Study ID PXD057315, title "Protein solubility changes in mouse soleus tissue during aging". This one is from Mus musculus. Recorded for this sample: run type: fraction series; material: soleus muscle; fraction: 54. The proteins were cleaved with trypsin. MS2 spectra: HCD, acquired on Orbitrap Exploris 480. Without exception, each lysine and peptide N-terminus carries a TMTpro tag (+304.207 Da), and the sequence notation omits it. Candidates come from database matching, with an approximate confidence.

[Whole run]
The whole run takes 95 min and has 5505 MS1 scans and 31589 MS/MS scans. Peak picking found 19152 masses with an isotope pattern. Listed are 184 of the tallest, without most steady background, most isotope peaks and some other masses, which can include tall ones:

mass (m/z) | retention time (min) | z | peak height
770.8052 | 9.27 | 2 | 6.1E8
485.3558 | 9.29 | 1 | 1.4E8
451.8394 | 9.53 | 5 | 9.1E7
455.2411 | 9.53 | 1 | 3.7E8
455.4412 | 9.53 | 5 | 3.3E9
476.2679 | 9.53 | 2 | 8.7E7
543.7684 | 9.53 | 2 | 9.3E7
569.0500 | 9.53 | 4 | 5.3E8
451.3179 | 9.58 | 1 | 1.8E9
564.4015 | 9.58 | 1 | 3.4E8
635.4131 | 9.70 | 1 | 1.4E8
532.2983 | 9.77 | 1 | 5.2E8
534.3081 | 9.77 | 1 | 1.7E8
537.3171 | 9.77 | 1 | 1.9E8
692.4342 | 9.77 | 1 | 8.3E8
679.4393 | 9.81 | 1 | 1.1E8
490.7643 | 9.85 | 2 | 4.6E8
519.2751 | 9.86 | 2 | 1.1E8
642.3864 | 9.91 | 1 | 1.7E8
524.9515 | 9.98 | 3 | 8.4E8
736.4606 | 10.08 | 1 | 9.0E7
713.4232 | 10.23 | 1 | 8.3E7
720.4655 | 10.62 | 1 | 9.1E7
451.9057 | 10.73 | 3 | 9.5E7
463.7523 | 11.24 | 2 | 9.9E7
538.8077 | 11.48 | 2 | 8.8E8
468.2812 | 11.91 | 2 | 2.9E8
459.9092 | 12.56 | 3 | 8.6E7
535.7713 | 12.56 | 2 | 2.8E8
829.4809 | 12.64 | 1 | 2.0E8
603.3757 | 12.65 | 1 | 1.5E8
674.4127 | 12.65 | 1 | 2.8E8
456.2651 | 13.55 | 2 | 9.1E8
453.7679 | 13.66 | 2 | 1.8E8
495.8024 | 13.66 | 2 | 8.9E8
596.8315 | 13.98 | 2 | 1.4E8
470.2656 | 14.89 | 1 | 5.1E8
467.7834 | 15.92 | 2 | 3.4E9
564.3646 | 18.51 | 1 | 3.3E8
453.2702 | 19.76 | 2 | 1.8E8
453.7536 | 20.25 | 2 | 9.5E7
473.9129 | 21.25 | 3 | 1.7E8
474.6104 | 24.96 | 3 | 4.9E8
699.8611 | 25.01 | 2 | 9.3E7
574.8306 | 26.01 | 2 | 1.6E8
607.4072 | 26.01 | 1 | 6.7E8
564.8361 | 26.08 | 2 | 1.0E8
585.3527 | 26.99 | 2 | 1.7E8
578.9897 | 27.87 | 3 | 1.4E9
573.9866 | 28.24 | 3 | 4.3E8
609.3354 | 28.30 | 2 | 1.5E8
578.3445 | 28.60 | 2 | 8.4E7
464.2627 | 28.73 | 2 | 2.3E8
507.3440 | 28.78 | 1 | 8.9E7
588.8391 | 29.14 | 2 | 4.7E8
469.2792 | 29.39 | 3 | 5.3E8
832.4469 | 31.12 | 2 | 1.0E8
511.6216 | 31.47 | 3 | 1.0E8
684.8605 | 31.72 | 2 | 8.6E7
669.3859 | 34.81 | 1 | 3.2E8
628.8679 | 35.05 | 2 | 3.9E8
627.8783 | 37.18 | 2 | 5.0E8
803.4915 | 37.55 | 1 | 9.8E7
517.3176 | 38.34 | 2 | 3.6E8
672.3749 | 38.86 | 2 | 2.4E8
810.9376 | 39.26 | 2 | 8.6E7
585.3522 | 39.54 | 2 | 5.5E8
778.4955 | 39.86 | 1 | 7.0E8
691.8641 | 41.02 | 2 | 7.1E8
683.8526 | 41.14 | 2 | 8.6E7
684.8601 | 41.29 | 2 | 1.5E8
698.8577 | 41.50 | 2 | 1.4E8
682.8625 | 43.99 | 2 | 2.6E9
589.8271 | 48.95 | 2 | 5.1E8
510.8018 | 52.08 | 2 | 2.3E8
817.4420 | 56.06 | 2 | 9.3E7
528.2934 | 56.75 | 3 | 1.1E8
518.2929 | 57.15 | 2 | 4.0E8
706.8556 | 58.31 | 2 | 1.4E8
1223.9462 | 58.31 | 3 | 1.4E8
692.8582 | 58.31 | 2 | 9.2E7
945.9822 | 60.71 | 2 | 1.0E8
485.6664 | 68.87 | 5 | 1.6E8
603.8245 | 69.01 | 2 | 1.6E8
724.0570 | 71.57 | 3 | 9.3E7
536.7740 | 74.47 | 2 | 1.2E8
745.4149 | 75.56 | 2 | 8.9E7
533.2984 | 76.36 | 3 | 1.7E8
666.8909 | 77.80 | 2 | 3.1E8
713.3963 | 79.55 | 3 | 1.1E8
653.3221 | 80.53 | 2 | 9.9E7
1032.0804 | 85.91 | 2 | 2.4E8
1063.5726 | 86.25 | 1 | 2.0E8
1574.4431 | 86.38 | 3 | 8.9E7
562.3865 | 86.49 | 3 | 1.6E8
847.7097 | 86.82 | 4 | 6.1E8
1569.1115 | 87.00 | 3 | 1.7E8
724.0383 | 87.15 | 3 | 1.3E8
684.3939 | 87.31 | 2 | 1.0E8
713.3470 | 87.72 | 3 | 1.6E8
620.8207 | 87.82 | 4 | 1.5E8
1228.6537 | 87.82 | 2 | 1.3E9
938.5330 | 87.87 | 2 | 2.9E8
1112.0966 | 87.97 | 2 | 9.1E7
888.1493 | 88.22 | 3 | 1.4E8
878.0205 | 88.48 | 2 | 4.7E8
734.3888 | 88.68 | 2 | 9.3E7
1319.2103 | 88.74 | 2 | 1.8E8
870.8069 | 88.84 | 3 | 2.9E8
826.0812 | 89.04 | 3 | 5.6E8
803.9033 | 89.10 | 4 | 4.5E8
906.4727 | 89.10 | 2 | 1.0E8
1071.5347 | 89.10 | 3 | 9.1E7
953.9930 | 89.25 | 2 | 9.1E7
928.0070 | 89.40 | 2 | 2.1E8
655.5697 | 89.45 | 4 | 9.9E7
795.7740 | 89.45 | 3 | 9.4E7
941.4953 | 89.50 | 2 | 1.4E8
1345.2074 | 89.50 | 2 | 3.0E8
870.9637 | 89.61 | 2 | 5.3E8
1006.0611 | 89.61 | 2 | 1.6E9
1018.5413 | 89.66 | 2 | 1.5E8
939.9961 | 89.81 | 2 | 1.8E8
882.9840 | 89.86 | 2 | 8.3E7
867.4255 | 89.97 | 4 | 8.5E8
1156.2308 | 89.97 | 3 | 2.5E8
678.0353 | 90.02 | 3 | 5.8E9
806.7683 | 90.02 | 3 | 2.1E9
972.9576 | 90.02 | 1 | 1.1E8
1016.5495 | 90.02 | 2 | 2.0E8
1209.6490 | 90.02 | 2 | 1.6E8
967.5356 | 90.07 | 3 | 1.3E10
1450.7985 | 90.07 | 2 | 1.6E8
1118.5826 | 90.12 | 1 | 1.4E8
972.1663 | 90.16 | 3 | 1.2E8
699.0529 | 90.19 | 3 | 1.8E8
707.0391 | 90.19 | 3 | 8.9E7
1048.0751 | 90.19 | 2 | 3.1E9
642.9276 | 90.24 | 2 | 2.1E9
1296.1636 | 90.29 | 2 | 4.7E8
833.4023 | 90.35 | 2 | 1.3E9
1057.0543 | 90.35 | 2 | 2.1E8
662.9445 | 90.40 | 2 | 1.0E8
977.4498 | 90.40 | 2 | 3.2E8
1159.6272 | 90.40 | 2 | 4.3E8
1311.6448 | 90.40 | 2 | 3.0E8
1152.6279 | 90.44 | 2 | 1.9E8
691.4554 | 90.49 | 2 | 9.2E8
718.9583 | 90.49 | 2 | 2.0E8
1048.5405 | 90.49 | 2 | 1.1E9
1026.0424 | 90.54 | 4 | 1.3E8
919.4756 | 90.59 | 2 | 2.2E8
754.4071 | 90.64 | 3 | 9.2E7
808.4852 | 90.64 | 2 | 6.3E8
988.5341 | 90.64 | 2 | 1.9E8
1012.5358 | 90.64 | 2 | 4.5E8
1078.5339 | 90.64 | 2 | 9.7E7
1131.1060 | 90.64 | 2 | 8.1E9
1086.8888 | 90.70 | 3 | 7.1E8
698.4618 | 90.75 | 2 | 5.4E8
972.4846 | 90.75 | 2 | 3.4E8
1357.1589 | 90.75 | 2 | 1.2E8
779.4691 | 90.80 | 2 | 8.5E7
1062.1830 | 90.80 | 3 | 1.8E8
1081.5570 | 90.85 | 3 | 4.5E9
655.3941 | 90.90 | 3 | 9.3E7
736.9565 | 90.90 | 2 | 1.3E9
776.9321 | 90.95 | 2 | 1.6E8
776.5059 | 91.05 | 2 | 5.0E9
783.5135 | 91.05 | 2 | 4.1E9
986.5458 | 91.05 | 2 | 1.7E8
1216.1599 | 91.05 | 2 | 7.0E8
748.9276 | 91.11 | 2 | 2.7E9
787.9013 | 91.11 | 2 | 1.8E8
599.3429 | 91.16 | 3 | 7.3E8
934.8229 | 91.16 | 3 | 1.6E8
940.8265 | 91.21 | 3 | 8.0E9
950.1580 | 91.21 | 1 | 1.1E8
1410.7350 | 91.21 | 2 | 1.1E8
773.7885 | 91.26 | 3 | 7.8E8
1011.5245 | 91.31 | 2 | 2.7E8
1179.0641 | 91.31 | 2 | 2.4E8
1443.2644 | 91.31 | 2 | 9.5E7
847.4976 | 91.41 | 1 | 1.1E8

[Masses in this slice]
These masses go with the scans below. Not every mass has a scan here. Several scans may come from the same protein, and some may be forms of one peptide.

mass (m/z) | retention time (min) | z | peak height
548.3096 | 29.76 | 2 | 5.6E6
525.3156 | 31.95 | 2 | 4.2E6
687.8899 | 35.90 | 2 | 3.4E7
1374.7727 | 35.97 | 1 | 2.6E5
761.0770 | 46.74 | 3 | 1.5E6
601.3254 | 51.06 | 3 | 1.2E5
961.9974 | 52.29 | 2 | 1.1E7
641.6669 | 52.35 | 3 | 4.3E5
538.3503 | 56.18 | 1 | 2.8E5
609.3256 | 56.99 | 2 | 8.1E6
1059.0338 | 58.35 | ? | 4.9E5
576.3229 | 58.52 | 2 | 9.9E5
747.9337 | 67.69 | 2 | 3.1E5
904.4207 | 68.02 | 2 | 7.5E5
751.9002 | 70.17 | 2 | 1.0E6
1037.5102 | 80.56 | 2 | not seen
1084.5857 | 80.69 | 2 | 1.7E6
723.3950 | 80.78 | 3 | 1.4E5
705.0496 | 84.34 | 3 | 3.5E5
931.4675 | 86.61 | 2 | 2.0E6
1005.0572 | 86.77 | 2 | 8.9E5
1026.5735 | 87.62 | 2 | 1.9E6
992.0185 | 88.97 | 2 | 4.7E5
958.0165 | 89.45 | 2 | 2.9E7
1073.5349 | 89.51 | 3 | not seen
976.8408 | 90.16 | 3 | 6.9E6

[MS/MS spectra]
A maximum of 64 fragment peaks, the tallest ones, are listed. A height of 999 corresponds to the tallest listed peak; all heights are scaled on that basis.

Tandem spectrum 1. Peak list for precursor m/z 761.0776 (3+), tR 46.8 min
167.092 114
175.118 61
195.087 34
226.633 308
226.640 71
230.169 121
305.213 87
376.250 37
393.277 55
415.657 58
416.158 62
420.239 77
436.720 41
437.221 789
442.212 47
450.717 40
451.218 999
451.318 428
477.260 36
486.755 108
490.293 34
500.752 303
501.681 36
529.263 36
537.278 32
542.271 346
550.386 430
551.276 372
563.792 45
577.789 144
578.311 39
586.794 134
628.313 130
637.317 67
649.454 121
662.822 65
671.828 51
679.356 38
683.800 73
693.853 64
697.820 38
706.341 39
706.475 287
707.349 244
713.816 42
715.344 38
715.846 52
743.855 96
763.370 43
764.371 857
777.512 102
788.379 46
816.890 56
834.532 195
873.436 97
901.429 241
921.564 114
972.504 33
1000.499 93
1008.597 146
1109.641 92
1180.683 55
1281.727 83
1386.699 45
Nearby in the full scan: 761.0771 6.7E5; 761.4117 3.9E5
Ranked matches:
#1 DGTEGHVTATSSGAGVVK - 99%
Fragment ions:
- 451.218: b6²⁺
- 764.371: b5
- 550.386: y2
- 451.318: y1
- 551.276: b8²⁺
- 542.271: b8-H2O²⁺
- 500.752: b7²⁺
- 706.475: y4
- 707.349: b4
- 901.429: b6
- 834.532: y6
- 1008.597: y8
- 577.789: b9-H2O²⁺
- 586.794: b9²⁺
- 628.313: b10-H2O²⁺
- 649.454: y3
- 921.564: y7
- 167.092: int. GH-CO
- 777.512: y5
- 873.436: a6
- 743.855: b13-H2O²⁺
- 1000.499: b7
- 1109.641: y9
- 305.213: whole tag
- 1281.727: y11
- 420.239: b1
- 637.317: b10²⁺
- 816.890: b15²⁺
- 1180.683: y10
- 715.846: b12-H2O²⁺ 13C
- 671.828: b11-H2O²⁺
- 442.212: b6-H2O²⁺
- 788.379: b14²⁺
- 578.311: b3
- 679.356: a4
- 715.344: b12-H2O²⁺
- 477.260: b2
- 195.087: int. GH
- 972.504: a7

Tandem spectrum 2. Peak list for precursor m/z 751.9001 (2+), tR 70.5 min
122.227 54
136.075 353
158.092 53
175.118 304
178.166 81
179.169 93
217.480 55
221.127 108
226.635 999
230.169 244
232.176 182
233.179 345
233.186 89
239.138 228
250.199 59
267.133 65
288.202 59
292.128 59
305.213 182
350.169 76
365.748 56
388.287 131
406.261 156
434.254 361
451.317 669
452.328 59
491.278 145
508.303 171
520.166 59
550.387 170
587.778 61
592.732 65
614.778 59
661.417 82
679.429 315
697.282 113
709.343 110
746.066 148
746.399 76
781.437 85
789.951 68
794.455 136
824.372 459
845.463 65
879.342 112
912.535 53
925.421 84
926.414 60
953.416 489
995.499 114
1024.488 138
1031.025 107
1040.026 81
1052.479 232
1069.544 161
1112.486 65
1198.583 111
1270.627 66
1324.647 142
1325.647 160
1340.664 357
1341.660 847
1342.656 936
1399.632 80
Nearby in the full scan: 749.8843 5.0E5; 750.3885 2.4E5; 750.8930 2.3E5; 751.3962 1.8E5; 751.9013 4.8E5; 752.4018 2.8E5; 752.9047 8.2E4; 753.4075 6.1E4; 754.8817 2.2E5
Ranked matches:
#1 EEM(+15.99)NEVK - 45%
#2 something else - 55%
Fragment ions:
- 451.317: y1
- 953.416: b5
- 824.372: b4
- 434.254: b1
- 679.429: y3
- 1052.479: b6
- 305.213: whole tag
- 550.387: y2
- 1069.544: y6
- 406.261: a1
- 1024.488: a6
- 925.421: a5
- 661.417: y3-H2O
- 520.166: int. EM(+15.99)NE

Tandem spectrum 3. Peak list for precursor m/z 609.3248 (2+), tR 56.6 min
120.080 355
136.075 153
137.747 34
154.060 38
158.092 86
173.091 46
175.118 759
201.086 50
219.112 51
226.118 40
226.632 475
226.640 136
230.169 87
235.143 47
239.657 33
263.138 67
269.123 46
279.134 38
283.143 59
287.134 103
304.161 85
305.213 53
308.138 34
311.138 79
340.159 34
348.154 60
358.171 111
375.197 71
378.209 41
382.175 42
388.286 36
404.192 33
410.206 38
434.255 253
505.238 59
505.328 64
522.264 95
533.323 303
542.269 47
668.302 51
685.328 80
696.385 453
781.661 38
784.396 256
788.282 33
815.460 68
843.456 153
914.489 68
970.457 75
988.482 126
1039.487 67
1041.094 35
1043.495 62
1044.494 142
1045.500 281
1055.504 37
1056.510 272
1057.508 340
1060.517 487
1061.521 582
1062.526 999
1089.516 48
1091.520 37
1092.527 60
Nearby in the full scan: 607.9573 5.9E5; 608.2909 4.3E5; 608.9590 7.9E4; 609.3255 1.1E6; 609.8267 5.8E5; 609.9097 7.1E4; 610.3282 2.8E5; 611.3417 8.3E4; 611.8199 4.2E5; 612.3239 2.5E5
Ranked matches:
#1 EVYFAER - 99%
Fragment ions:
- 175.118: y1
- 696.385: b3
- 120.080: imm. F
- 533.323: b2
- 784.396: y6
- 434.255: b1
- 843.456: b4
- 136.075: imm. Y
- 358.171: y3-NH3
- 287.134: y2-NH3
- 522.264: y4
- 158.092: y1-NH3
- 304.161: y2
- 685.328: y5
- 375.197: y3
- 815.460: a4
- 914.489: b5
- 505.328: a2
- 348.154: int. FAE
- 505.238: y4-NH3
- 305.213: whole tag
- 668.302: y5-NH3
- 382.175: int. YFA
- 410.206: int. VYF

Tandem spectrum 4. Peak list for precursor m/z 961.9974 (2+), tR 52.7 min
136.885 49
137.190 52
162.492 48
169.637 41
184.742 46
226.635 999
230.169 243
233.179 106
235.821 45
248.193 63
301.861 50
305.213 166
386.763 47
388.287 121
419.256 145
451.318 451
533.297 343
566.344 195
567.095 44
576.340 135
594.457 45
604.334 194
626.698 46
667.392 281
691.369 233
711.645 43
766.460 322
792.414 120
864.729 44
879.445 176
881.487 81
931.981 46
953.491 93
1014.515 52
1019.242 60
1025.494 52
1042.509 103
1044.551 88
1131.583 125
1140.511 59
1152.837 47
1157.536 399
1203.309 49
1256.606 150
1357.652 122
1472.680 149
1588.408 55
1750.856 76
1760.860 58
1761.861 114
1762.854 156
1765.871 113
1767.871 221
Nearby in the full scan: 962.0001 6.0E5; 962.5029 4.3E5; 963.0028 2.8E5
Ranked matches:
#1 NNASTSYDVTDK - 99%
Fragment ions:
- 451.318: y1
- 1157.536: b8
- 533.297: b2
- 766.460: y4
- 667.392: y3
- 691.369: b4
- 566.344: y2
- 604.334: b3
- 879.445: b6
- 305.213: whole tag
- 1256.606: b9
- 1472.680: b11
- 419.256: b1
- 576.340: a3
- 1131.583: y7
- 1357.652: b10
- 792.414: b5
- 1042.509: b7
- 953.491: precursor-NH3²⁺
- 1044.551: y6
- 881.487: y5
- 1140.511: b8-NH3
- 1014.515: a7

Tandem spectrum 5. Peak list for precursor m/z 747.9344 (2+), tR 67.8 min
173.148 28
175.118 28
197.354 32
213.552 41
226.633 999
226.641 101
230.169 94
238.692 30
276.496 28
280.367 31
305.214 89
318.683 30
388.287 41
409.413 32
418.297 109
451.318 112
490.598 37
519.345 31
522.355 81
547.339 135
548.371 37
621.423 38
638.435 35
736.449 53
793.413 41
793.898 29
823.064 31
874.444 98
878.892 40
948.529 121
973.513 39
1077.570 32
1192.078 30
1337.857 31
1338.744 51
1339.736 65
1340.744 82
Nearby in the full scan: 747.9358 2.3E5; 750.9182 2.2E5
Ranked matches:
#1 LEPDDVAK - 99%
Fragment ions:
- 547.339: b2
- 948.529: y6
- 451.318: y1
- 418.297: b1
- 874.444: b5
- 305.214: whole tag
- 522.355: y2
- 736.449: y4
- 973.513: b6
- 621.423: y3
- 1077.570: y7
- 519.345: a2

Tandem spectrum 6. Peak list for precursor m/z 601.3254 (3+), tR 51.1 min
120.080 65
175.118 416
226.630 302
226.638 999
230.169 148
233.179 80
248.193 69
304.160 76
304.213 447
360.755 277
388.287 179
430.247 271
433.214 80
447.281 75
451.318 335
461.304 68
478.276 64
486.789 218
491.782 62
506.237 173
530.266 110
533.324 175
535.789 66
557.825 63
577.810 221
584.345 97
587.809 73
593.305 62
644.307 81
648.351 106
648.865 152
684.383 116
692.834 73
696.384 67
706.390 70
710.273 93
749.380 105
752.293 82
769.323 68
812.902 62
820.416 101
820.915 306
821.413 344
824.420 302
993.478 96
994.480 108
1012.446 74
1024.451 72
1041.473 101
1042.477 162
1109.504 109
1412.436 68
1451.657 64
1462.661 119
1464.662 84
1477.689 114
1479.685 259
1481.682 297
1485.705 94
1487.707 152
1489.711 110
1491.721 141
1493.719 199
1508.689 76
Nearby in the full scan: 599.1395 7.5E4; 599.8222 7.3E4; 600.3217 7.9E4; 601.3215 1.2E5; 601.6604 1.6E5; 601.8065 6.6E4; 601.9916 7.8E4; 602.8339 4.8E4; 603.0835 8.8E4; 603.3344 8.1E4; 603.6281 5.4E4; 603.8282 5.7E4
Ranked matches:
#1 IDDSKEAMER - 99%
Fragment ions:
- 175.118: y1
- 577.810: y7²⁺
- 533.324: b2
- 506.237: y4
- 648.865: b6²⁺
- 684.383: b7²⁺
- 648.351: b3
- 584.345: b5²⁺
- 304.160: y2
- 692.834: y9²⁺

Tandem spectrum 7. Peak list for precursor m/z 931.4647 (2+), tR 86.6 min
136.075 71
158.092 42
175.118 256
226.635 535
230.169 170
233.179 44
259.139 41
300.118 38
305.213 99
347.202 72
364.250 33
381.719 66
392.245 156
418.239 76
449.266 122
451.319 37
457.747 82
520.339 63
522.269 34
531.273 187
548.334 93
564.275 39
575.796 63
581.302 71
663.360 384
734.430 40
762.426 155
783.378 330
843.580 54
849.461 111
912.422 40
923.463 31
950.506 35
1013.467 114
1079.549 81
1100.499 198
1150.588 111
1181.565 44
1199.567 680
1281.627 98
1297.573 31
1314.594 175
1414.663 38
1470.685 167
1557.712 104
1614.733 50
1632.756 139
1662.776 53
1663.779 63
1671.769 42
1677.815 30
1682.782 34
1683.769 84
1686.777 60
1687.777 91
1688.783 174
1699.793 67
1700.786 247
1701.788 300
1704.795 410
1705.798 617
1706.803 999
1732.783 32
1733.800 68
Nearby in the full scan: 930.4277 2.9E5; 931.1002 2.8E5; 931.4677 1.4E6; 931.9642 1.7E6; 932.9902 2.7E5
Ranked matches:
#1 SGVDVSTEAMYAATR - 99%
Fragment ions:
- 1199.567: y11
- 663.360: b4
- 783.378: y7
- 175.118: y1
- 1100.499: y10
- 1314.594: y12
- 1470.685: y14
- 392.245: b1
- 762.426: b5
- 449.266: b2
- 1013.467: y9
- 849.461: b6
- 1150.588: b9
- 305.213: whole tag
- 1281.627: b10
- 548.334: b3
- 1079.549: b8
- 418.239: y4
- 347.202: y3
- 581.302: y5
- 136.075: imm. Y
- 520.339: a3
- 1181.565: y11-H2O
- 158.092: y1-NH3
- 259.139: y2-NH3
- 734.430: a5
- 912.422: y8
- 564.275: y5-NH3
- 950.506: b7
- 364.250: a1
- 1297.573: y12-NH3

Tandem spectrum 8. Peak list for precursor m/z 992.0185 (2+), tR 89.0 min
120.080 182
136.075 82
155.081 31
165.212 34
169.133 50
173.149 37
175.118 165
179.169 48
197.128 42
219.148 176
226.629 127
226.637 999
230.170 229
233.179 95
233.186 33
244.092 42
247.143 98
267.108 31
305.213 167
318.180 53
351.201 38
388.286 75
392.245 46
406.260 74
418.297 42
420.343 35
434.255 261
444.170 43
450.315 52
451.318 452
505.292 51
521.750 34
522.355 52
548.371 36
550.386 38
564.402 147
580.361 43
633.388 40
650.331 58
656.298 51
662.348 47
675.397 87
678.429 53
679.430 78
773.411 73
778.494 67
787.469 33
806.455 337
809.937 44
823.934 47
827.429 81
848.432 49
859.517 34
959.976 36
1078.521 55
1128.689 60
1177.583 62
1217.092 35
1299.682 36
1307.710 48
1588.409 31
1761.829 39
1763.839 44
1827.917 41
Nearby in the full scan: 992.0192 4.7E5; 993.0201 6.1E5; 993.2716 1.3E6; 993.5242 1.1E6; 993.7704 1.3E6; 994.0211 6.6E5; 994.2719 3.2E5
Ranked matches:
#1 EPMWETVPEEK - 99%
Fragment ions:
- 451.318: y1
- 806.455: y4
- 434.255: b1
- 305.213: whole tag
- 406.260: a1
- 1177.583: b7
- 1078.521: b6
- 848.432: b4
- 662.348: b3
- 580.361: y2

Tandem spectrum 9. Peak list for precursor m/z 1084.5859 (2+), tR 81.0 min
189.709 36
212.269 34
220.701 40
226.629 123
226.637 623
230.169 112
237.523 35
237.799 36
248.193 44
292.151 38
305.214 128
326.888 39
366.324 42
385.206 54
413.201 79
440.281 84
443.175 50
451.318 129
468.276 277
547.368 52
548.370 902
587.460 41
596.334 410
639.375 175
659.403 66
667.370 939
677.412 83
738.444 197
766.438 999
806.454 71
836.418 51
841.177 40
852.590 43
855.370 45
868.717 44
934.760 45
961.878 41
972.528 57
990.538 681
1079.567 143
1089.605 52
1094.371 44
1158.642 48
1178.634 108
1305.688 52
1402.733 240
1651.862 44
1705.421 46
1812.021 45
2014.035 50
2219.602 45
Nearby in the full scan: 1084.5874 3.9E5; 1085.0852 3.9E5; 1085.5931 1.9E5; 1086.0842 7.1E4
Ranked matches:
#1 YQAVPSEVPSEEPK - 99%
Fragment ions:
- 766.438: b4
- 667.370: b3
- 548.370: y2
- 990.538: y6
- 596.334: b2
- 468.276: b1
- 1402.733: y10
- 738.444: a4
- 639.375: a3
- 1079.567: b7
- 451.318: y1
- 305.214: whole tag
- 1178.634: b8
- 440.281: a1
- 677.412: y3
- 413.201: int. VPSE
- 806.454: y4
- 659.403: y3-H2O
- 972.528: y6-H2O
- 1305.688: y9
- 1089.605: y7
- 443.175: int. PSEE

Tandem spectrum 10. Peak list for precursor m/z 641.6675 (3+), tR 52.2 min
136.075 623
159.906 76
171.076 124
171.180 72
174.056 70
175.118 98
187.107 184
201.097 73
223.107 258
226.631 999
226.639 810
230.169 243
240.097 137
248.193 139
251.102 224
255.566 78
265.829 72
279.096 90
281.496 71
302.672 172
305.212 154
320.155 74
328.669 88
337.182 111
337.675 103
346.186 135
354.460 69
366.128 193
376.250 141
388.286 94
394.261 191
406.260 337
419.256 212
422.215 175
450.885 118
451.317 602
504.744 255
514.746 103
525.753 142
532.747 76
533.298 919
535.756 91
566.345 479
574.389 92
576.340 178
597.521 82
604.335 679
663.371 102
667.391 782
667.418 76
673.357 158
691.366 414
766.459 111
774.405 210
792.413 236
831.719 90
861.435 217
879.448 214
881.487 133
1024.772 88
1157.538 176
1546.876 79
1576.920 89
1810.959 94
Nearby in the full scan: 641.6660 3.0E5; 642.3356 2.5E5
Same neutral mass as scan 4, at another charge. Recurring here: scan 4's b5, b6, b8, y1, y2, y3, y4 and y5.
Ranked matches:
#1 NNASTSYDVTDK - 99%
Fragment ions:
- 533.298: b2
- 667.391: y3
- 604.335: b3
- 136.075: imm. Y
- 451.317: y1
- 566.345: y2
- 691.366: b4
- 223.107: int. SY-CO
- 792.413: b5
- 251.102: int. SY
- 861.435: b6-H2O
- 879.448: b6
- 419.256: b1
- 774.405: b5-H2O
- 366.128: int. SYD
- 576.340: a3
- 1157.538: b8
- 673.357: b4-H2O
- 305.212: whole tag
- 881.487: y5
- 766.459: y4
- 663.371: a4
- 279.096: int. YD

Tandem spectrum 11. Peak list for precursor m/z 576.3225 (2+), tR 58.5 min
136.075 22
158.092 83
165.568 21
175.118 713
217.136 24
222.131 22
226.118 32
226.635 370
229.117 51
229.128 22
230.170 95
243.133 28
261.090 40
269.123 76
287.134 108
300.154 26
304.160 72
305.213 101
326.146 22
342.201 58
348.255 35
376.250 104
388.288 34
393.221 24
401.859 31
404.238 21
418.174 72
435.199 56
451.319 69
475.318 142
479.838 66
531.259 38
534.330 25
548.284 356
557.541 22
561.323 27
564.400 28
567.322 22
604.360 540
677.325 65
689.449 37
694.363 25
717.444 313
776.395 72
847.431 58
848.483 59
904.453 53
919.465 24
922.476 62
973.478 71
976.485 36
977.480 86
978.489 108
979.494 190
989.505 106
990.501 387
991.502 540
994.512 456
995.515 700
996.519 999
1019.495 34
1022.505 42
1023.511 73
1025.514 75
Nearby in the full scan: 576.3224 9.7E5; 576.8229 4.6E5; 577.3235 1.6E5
Ranked matches:
#1 AVELMER - 99%
Fragment ions:
- 175.118: y1
- 604.360: b3
- 548.284: y4
- 717.444: b4
- 475.318: b2
- 287.134: y2-NH3
- 376.250: b1
- 305.213: whole tag
- 158.092: y1-NH3
- 776.395: y6
- 418.174: y3-NH3
- 304.160: y2
- 677.325: y5
- 848.483: b5
- 342.201: int. VEL
- 435.199: y3
- 531.259: y4-NH3
- 689.449: a4
- 348.255: a1
- 567.322: precursor-H2O²⁺

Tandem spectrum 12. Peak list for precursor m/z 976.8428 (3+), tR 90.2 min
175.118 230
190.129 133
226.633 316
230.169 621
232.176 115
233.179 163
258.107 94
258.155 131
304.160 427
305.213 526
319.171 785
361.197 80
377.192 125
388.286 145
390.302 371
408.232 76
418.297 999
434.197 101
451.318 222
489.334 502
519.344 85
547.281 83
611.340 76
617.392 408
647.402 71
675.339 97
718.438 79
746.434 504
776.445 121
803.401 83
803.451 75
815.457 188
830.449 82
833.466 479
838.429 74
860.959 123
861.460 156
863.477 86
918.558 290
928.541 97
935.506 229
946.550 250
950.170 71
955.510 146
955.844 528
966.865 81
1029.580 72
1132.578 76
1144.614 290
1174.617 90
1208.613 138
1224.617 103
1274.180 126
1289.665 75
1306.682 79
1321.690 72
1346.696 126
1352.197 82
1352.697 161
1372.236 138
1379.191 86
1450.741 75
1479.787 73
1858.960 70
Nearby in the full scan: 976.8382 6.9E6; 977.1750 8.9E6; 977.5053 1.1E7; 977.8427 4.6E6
Ranked matches:
#1 WREGEQAQPLGDLDPEAM(+15.99)LAILR - 55%
#2 something else - 45%
Fragment ions:
- 833.466: b4
- 1144.614: y10
- 175.118: y1
- 815.457: b4-H2O
- 776.445: b3
- 1132.578: y21-H2O²⁺
- 408.232: b4-H2O²⁺
- 1289.665: b8
- 1029.580: y9
- 647.402: b2

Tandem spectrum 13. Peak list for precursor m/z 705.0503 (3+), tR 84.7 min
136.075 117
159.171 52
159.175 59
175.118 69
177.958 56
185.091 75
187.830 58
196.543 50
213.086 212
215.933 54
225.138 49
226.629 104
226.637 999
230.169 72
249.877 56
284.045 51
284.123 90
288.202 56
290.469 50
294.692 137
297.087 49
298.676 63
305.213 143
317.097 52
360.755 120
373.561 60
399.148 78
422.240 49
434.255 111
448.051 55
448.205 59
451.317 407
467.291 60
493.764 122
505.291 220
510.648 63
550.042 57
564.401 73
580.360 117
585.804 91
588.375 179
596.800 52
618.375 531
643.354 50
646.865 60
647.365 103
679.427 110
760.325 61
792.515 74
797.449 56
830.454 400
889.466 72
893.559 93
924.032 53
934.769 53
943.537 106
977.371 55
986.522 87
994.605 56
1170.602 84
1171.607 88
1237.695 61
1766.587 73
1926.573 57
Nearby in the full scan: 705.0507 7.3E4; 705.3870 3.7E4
Ranked matches:
#1 EALPDLPSPDADHK - 99%
Fragment ions:
- 618.375: b3
- 451.317: y1
- 830.454: b5
- 505.291: b2
- 588.375: y2
- 305.213: whole tag
- 294.692: y2²⁺
- 493.764: y6²⁺
- 434.255: b1
- 943.537: b6
- 585.804: y8²⁺
- 284.123: int. PDA
- 1171.607: y8 13C
- 986.522: y6
- 1170.602: y8
- 399.148: int. PDAD
- 889.466: y5

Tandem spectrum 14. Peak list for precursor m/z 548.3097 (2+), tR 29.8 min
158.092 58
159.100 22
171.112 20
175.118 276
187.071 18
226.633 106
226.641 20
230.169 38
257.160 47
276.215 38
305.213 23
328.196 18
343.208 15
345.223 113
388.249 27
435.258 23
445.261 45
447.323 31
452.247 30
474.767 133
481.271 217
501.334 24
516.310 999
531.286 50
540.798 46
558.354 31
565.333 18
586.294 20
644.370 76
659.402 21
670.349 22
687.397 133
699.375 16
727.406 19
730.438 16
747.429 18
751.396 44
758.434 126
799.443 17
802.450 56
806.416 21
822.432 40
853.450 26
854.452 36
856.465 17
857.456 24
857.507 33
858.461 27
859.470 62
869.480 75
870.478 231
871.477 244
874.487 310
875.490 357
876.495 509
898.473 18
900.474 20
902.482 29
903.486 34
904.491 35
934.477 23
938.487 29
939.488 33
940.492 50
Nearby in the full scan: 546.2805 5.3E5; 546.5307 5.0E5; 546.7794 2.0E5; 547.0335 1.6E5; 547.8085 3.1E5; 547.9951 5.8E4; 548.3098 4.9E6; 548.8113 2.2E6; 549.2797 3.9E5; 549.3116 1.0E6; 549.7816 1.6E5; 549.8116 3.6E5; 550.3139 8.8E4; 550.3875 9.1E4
Ranked matches:
#1 M(+15.99)LGEAVR - 99%
Fragment ions:
- 516.310: precursor-CH4SO²⁺
- 175.118: y1
- 687.397: b4-CH4SO
- 758.434: b5-CH4SO
- 345.223: y3
- 644.370: y6
- 158.092: y1-NH3
- 531.286: y5
- 257.160: y2-NH3
- 751.396: b4
- 822.432: b5
- 904.491: b6-H2O 13C
- 903.486: b6-H2O
- 857.507: b6-CH4SO
- 558.354: b3-CH4SO
- 452.247: b1
- 501.334: b2-CH4SO
- 305.213: whole tag
- 328.196: y3-NH3
- 565.333: b2

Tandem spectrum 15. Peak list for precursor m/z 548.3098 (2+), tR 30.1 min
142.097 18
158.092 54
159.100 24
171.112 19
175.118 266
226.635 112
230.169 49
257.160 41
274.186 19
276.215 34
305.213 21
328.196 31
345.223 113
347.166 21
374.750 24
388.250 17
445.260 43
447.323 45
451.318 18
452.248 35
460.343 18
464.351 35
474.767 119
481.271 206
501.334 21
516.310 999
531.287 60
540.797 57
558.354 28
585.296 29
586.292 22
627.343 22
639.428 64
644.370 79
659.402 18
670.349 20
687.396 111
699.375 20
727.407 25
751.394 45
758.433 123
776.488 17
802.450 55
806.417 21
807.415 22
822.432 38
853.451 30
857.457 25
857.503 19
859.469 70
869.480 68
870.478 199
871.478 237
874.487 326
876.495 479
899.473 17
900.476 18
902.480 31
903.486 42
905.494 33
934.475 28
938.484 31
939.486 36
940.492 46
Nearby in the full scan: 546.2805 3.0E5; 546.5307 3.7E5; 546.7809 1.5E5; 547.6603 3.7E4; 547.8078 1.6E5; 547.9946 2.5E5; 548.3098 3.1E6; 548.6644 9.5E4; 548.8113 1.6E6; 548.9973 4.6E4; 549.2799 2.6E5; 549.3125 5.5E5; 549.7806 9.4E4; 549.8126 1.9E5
The same precursor as scan 14 and at about the same time. The peaks in common include that scan's b1, b4, b5, y1, y3, y5 and y6.
Ranked matches:
#1 M(+15.99)LGEAVR - 99%
Fragment ions:
- 516.310: precursor-CH4SO²⁺
- 175.118: y1
- 758.433: b5-CH4SO
- 345.223: y3
- 687.396: b4-CH4SO
- 644.370: y6
- 531.287: y5
- 158.092: y1-NH3
- 751.394: b4
- 903.486: b6-H2O
- 257.160: y2-NH3
- 822.432: b5
- 452.248: b1
- 328.196: y3-NH3
- 558.354: b3-CH4SO
- 627.343: y6-NH3
- 501.334: b2-CH4SO
- 305.213: whole tag
- 857.503: b6-CH4SO
- 274.186: y2

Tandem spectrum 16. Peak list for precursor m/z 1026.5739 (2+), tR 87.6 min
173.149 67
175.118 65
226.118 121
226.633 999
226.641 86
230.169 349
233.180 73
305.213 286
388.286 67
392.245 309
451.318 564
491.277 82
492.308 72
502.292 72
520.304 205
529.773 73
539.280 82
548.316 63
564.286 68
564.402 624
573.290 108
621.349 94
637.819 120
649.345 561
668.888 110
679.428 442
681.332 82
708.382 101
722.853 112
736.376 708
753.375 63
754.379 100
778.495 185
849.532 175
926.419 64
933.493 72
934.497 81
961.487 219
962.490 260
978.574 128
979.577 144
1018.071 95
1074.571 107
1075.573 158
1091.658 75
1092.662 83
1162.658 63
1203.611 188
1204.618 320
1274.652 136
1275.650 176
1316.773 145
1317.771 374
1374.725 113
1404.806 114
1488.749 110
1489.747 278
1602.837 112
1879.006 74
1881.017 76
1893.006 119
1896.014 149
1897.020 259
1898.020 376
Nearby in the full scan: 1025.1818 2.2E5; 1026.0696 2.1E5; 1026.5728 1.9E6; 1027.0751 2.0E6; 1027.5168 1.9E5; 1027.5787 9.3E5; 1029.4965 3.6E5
Ranked matches:
#1 SQESPQLEAVDLK - 99%
Fragment ions:
- 736.376: b4
- 564.402: y2
- 451.318: y1
- 649.345: b3
- 679.428: y3
- 392.245: b1
- 305.213: whole tag
- 962.490: b6 13C
- 961.487: b6
- 520.304: b2
- 1203.611: b8
- 778.495: y4
- 1275.650: b9 13C
- 849.532: y5
- 1316.773: y9
- 979.577: y6 13C
- 1274.652: b9
- 978.574: y6
- 226.118: int. PQ
- 1488.749: b11
- 1074.571: b7
- 708.382: a4
- 621.349: a3
- 1092.662: y7 13C
- 539.280: int. PQLEA
- 934.497: a6 13C
- 1091.658: y7
- 502.292: b2-H2O
- 492.308: a2
- 933.493: a6

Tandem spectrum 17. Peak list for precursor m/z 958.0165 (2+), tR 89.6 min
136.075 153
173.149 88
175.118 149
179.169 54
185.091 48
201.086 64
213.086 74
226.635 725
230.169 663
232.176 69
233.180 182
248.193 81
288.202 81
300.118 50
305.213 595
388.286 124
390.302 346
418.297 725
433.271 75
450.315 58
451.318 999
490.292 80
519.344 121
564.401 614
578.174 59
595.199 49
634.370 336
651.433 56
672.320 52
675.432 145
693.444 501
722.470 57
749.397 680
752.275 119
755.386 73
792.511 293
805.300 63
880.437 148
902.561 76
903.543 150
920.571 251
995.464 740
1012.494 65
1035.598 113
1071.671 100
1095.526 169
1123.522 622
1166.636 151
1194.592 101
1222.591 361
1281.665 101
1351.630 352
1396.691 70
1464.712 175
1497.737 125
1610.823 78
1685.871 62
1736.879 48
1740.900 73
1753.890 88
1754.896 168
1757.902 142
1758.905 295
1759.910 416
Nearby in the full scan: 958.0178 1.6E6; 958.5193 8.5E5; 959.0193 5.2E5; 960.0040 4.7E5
Ranked matches:
#1 ITDDMDQVELK - 99%
Fragment ions:
- 451.318: y1
- 995.464: b6
- 418.297: b1
- 749.397: b4
- 1123.522: b7
- 564.401: y2
- 305.213: whole tag
- 693.444: y3
- 1222.591: b8
- 1351.630: b9
- 390.302: a1
- 634.370: b3
- 792.511: y4
- 920.571: y5
- 1464.712: b10
- 1095.526: a7
- 1166.636: y7
- 903.543: y5-NH3
- 880.437: b5
- 675.432: y3-H2O
- 1497.737: y10
- 519.344: b2
- 1035.598: y6
- 1281.665: y8
- 1194.592: a8
- 902.561: y5-H2O
- 1396.691: y9

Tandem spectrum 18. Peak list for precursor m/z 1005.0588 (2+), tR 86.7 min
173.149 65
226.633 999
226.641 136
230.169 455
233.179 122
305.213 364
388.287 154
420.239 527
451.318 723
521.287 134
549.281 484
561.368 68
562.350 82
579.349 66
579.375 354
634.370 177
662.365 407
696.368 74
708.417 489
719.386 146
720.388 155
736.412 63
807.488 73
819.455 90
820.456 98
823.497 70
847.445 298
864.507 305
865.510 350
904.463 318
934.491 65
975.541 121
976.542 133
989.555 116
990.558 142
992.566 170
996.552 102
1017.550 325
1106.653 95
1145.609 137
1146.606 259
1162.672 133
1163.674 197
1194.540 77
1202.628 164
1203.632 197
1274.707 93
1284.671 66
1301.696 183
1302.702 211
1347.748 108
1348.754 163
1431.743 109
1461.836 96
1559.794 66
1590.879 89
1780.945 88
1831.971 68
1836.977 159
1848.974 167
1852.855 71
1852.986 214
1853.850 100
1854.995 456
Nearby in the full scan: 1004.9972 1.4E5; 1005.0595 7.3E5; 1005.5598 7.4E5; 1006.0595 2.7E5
Ranked matches:
#1 DELGQGLQGVEQK - 99%
Fragment ions:
- 451.318: y1
- 420.239: b1
- 708.417: y3
- 549.281: b2
- 662.365: b3
- 305.213: whole tag
- 579.375: y2
- 1017.550: b7
- 904.463: b6
- 864.507: y5
- 847.445: b5
- 1302.702: b10 13C
- 1203.632: b9 13C
- 1301.696: b10
- 634.370: a3
- 992.566: y6
- 1202.628: b9
- 1348.754: y10 13C
- 719.386: b4
- 990.558: a7 13C
- 1145.609: b8
- 521.287: a2
- 1162.672: y8
- 976.542: y6-NH3 13C
- 975.541: y6-NH3
- 989.555: a7
- 1347.748: y10
- 996.552: precursor-NH3²⁺
- 819.455: a5
- 562.350: y2-NH3
- 807.488: y4
- 561.368: y2-H2O
- 1284.671: b10-NH3

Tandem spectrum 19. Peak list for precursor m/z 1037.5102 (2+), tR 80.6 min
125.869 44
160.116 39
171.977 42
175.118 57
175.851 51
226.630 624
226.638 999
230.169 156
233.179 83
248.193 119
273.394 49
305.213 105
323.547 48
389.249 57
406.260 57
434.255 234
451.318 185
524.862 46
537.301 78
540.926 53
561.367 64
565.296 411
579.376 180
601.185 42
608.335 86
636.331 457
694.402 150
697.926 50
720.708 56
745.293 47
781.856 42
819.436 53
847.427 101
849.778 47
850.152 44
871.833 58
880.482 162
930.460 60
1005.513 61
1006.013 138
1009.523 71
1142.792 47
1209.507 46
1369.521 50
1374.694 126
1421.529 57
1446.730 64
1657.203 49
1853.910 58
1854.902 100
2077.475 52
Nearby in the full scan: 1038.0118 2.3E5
Ranked matches:
#1 EMAPNM(+15.99)AEWDQK - 99%
Fragment ions:
- 636.331: b3
- 565.296: b2
- 434.255: b1
- 451.318: y1
- 579.376: y2
- 880.482: y4
- 694.402: y3
- 1006.013: precursor-CH4SO²⁺ 13C
- 1374.694: y9-CH4SO
- 305.213: whole tag
- 847.427: b5
- 608.335: a3
- 537.301: a2
- 1009.523: y5
- 561.367: y2-H2O
- 1005.513: precursor-CH4SO²⁺
- 930.460: b6-CH4SO
- 406.260: a1
- 819.436: a5
- 745.293: int. PNM(+15.99)AEW

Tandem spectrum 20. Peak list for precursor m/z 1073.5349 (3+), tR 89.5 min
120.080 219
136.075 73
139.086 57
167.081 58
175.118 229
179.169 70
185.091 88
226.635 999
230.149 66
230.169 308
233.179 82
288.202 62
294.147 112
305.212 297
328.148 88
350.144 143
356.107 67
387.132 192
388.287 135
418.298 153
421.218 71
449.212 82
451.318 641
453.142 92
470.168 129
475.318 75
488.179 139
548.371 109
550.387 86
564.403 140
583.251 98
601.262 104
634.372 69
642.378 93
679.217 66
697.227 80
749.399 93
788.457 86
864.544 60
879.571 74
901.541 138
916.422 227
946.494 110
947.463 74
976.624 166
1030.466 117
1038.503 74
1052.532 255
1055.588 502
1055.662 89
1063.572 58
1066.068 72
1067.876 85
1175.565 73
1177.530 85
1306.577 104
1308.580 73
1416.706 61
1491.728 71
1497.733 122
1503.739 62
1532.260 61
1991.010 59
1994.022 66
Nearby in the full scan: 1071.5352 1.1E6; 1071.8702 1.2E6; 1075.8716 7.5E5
Compared with scan 17, this peptide measures about 1303.56 Da heavier. The peaks in common include scan 17's b1, b3 and b4.
Ranked matches:
#1 ITDDM(+15.99)DQVELKEFNPNEQSWR - 90%
Fragment ions:
- 305.212: whole tag
- 175.118: y1
- 916.422: y7
- 120.080: imm. F
- 418.298: b1
- 1030.466: y8
- 1306.577: y10
- 749.399: b4
- 1177.530: y9
- 947.463: b6-CH4SO
- 634.372: b3
- 1416.706: b10-CH4SO

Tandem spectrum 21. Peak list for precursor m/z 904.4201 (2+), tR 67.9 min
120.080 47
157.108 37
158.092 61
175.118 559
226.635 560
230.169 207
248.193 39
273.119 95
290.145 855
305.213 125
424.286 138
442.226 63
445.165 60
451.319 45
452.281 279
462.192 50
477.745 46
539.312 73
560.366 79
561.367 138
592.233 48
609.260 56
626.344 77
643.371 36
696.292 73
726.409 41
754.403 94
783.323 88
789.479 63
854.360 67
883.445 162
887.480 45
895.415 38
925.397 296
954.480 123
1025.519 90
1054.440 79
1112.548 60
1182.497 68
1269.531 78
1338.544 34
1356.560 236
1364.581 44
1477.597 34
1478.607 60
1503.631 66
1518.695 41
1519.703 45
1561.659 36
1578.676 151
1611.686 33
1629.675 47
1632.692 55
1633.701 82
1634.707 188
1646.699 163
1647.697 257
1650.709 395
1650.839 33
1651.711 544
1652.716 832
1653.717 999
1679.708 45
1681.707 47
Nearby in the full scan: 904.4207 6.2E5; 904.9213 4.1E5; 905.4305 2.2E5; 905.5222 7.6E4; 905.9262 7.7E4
Ranked matches:
#1 FSSQEAASSFGDDR - 99%
Fragment ions:
- 290.145: y2
- 175.118: y1
- 925.397: y9
- 452.281: b1
- 1356.560: y13
- 883.445: b5
- 424.286: a1
- 305.213: whole tag
- 954.480: b6
- 273.119: y2-NH3
- 754.403: b4
- 1025.519: b7
- 783.323: y7
- 1054.440: y10
- 1269.531: y12
- 626.344: b3
- 696.292: y6
- 539.312: b2
- 1182.497: y11
- 854.360: y8
- 158.092: y1-NH3
- 445.165: y4-NH3
- 1112.548: b8
- 609.260: y5
- 462.192: y4
- 592.233: y5-NH3
- 120.080: imm. F
- 1519.703: b12 13C
- 726.409: a4
- 1518.695: b12
- 895.415: precursor-H2O²⁺
- 157.108: y1-H2O
- 1338.544: y13-H2O

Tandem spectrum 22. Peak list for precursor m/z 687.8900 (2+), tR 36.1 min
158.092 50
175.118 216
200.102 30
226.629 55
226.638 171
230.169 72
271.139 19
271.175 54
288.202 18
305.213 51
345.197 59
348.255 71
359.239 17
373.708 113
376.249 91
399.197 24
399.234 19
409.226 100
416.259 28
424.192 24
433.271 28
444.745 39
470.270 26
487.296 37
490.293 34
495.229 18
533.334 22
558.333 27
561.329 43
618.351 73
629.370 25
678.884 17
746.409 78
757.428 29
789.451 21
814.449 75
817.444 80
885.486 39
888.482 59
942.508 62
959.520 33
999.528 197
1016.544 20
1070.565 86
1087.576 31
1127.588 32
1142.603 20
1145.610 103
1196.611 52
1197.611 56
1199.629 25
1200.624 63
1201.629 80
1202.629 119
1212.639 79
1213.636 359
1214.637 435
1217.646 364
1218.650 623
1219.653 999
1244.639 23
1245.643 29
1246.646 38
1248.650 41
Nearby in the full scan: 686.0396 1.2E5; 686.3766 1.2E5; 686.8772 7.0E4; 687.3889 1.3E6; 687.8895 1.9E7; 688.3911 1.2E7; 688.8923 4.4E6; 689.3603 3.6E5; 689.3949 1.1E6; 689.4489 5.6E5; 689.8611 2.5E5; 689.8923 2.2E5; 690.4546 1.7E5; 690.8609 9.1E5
Ranked matches:
#1 AGGAGAGAAAGALR - 99%
Fragment ions:
- 175.118: y1
- 999.528: y13
- 376.249: b1
- 817.444: b8
- 746.409: b7
- 814.449: y10
- 618.351: b5
- 348.255: a1
- 942.508: y12
- 888.482: b9
- 271.175: y2-NH3
- 305.213: whole tag
- 158.092: y1-NH3
- 561.329: b4
- 885.486: y11
- 487.296: y5
- 490.293: b3
- 959.520: b10
- 1087.576: b12
- 200.102: int. AGA
- 757.428: y9
- 416.259: y4
- 433.271: b2
- 558.333: y6
- 470.270: y5-NH3
- 629.370: y7
- 533.334: a4
- 789.451: a8
- 1016.544: b11
- 399.234: y4-NH3
- 271.139: int. AGAA
- 288.202: y2
- 359.239: y3
- 678.884: precursor-H2O²⁺

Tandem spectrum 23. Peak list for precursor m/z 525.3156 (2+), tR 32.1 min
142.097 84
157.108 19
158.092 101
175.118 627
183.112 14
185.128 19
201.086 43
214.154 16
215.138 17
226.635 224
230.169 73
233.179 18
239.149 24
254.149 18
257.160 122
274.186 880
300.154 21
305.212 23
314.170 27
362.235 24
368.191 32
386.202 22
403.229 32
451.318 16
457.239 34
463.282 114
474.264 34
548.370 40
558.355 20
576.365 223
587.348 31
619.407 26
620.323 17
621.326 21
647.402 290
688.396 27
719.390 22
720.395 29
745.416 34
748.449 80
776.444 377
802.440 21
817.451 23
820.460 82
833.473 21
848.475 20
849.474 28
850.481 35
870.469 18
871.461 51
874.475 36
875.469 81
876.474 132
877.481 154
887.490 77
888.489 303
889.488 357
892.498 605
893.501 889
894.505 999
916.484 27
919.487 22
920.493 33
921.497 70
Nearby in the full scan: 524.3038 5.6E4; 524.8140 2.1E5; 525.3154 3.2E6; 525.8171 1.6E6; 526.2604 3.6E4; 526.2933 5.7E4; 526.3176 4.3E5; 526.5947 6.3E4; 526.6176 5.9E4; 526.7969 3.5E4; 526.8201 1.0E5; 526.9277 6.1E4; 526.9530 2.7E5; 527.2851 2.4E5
Ranked matches:
#1 GTLAEVR - 99%
Fragment ions:
- 274.186: y2
- 175.118: y1
- 776.444: b5
- 647.402: b4
- 576.365: b3
- 257.160: y2-NH3
- 463.282: b2
- 158.092: y1-NH3
- 748.449: a5
- 548.370: a3
- 474.264: y4
- 457.239: y4-NH3
- 403.229: y3
- 587.348: y5
- 314.170: int. LAE
- 688.396: y6
- 619.407: a4
- 362.235: b1
- 305.212: whole tag
- 386.202: y3-NH3
- 300.154: int. AEV
- 558.355: b3-H2O
- 157.108: y1-H2O

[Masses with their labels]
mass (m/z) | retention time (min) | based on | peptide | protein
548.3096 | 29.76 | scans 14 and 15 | M(+15.99)LGEAVR | Ryr1
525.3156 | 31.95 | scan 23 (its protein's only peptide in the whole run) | GTLAEVR | Smyd2 (rests on one peptide)
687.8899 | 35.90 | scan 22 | AGGAGAGAAAGALR | Ryr1
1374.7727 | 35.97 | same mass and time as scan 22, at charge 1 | AGGAGAGAAAGALR | Ryr1
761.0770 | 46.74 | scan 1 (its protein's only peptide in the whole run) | DGTEGHVTATSSGAGVVK | Wnk1 (rests on one peptide)
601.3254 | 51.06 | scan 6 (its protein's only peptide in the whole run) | IDDSKEAMER | Tra2a (rests on one peptide)
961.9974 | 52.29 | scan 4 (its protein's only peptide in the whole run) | NNASTSYDVTDK | Rpl3l (rests on one peptide)
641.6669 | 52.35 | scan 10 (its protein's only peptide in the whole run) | NNASTSYDVTDK | Rpl3l (rests on one peptide)
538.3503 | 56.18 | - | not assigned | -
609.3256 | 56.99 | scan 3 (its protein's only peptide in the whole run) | EVYFAER | Crip1 (rests on one peptide)
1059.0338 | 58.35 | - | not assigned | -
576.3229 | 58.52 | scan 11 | AVELMER | Ckap5
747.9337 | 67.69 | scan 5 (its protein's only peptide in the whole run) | LEPDDVAK | Tango6 (rests on one peptide)
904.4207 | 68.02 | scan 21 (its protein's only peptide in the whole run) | FSSQEAASSFGDDR | Pcca (rests on one peptide)
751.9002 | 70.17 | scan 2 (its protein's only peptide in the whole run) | EEM(+15.99)NEVK (only a guess) | Csgalnact1, if the peptide is right (rests on one peptide)
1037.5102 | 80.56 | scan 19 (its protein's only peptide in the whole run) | EMAPNM(+15.99)AEWDQK | Acad8 (rests on one peptide)
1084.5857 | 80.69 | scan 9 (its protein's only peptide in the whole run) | YQAVPSEVPSEEPK | Eif2a (rests on one peptide)
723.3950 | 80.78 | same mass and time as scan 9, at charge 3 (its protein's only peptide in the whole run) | YQAVPSEVPSEEPK | Eif2a (rests on one peptide)
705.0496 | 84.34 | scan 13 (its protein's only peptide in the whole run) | EALPDLPSPDADHK | Zw10 (rests on one peptide)
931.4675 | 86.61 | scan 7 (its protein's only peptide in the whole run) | SGVDVSTEAMYAATR | Qrsl1 (rests on one peptide)
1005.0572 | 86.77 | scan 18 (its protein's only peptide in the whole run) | DELGQGLQGVEQK | Ckap4 (rests on one peptide)
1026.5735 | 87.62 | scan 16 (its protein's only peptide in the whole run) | SQESPQLEAVDLK | Sec31b (rests on one peptide)
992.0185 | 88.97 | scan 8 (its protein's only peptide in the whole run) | EPMWETVPEEK | Mrps10 (rests on one peptide)
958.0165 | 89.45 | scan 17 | ITDDMDQVELK | Dnaja4
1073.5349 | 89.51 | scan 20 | ITDDM(+15.99)DQVELKEFNPNEQSWR | Dnaja4
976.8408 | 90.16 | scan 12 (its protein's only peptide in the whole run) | WREGEQAQPLGDLDPEAM(+15.99)LAILR (uncertain) | Brat1, if the peptide is right (rests on one peptide)

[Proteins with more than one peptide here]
- Scans 14, 15 and 22: 2 peptides of Ryanodine receptor 1 (Ryr1, E9PZQ0). These scans cover residues 1816-1822 and 4340-4353 of its 5035 residues.
- Scans 17 and 20: 2 peptides of DnaJ homolog subfamily A member 4 (Dnaja4, Q9JMC3). These scans cover residues 355-375 of its 397 residues.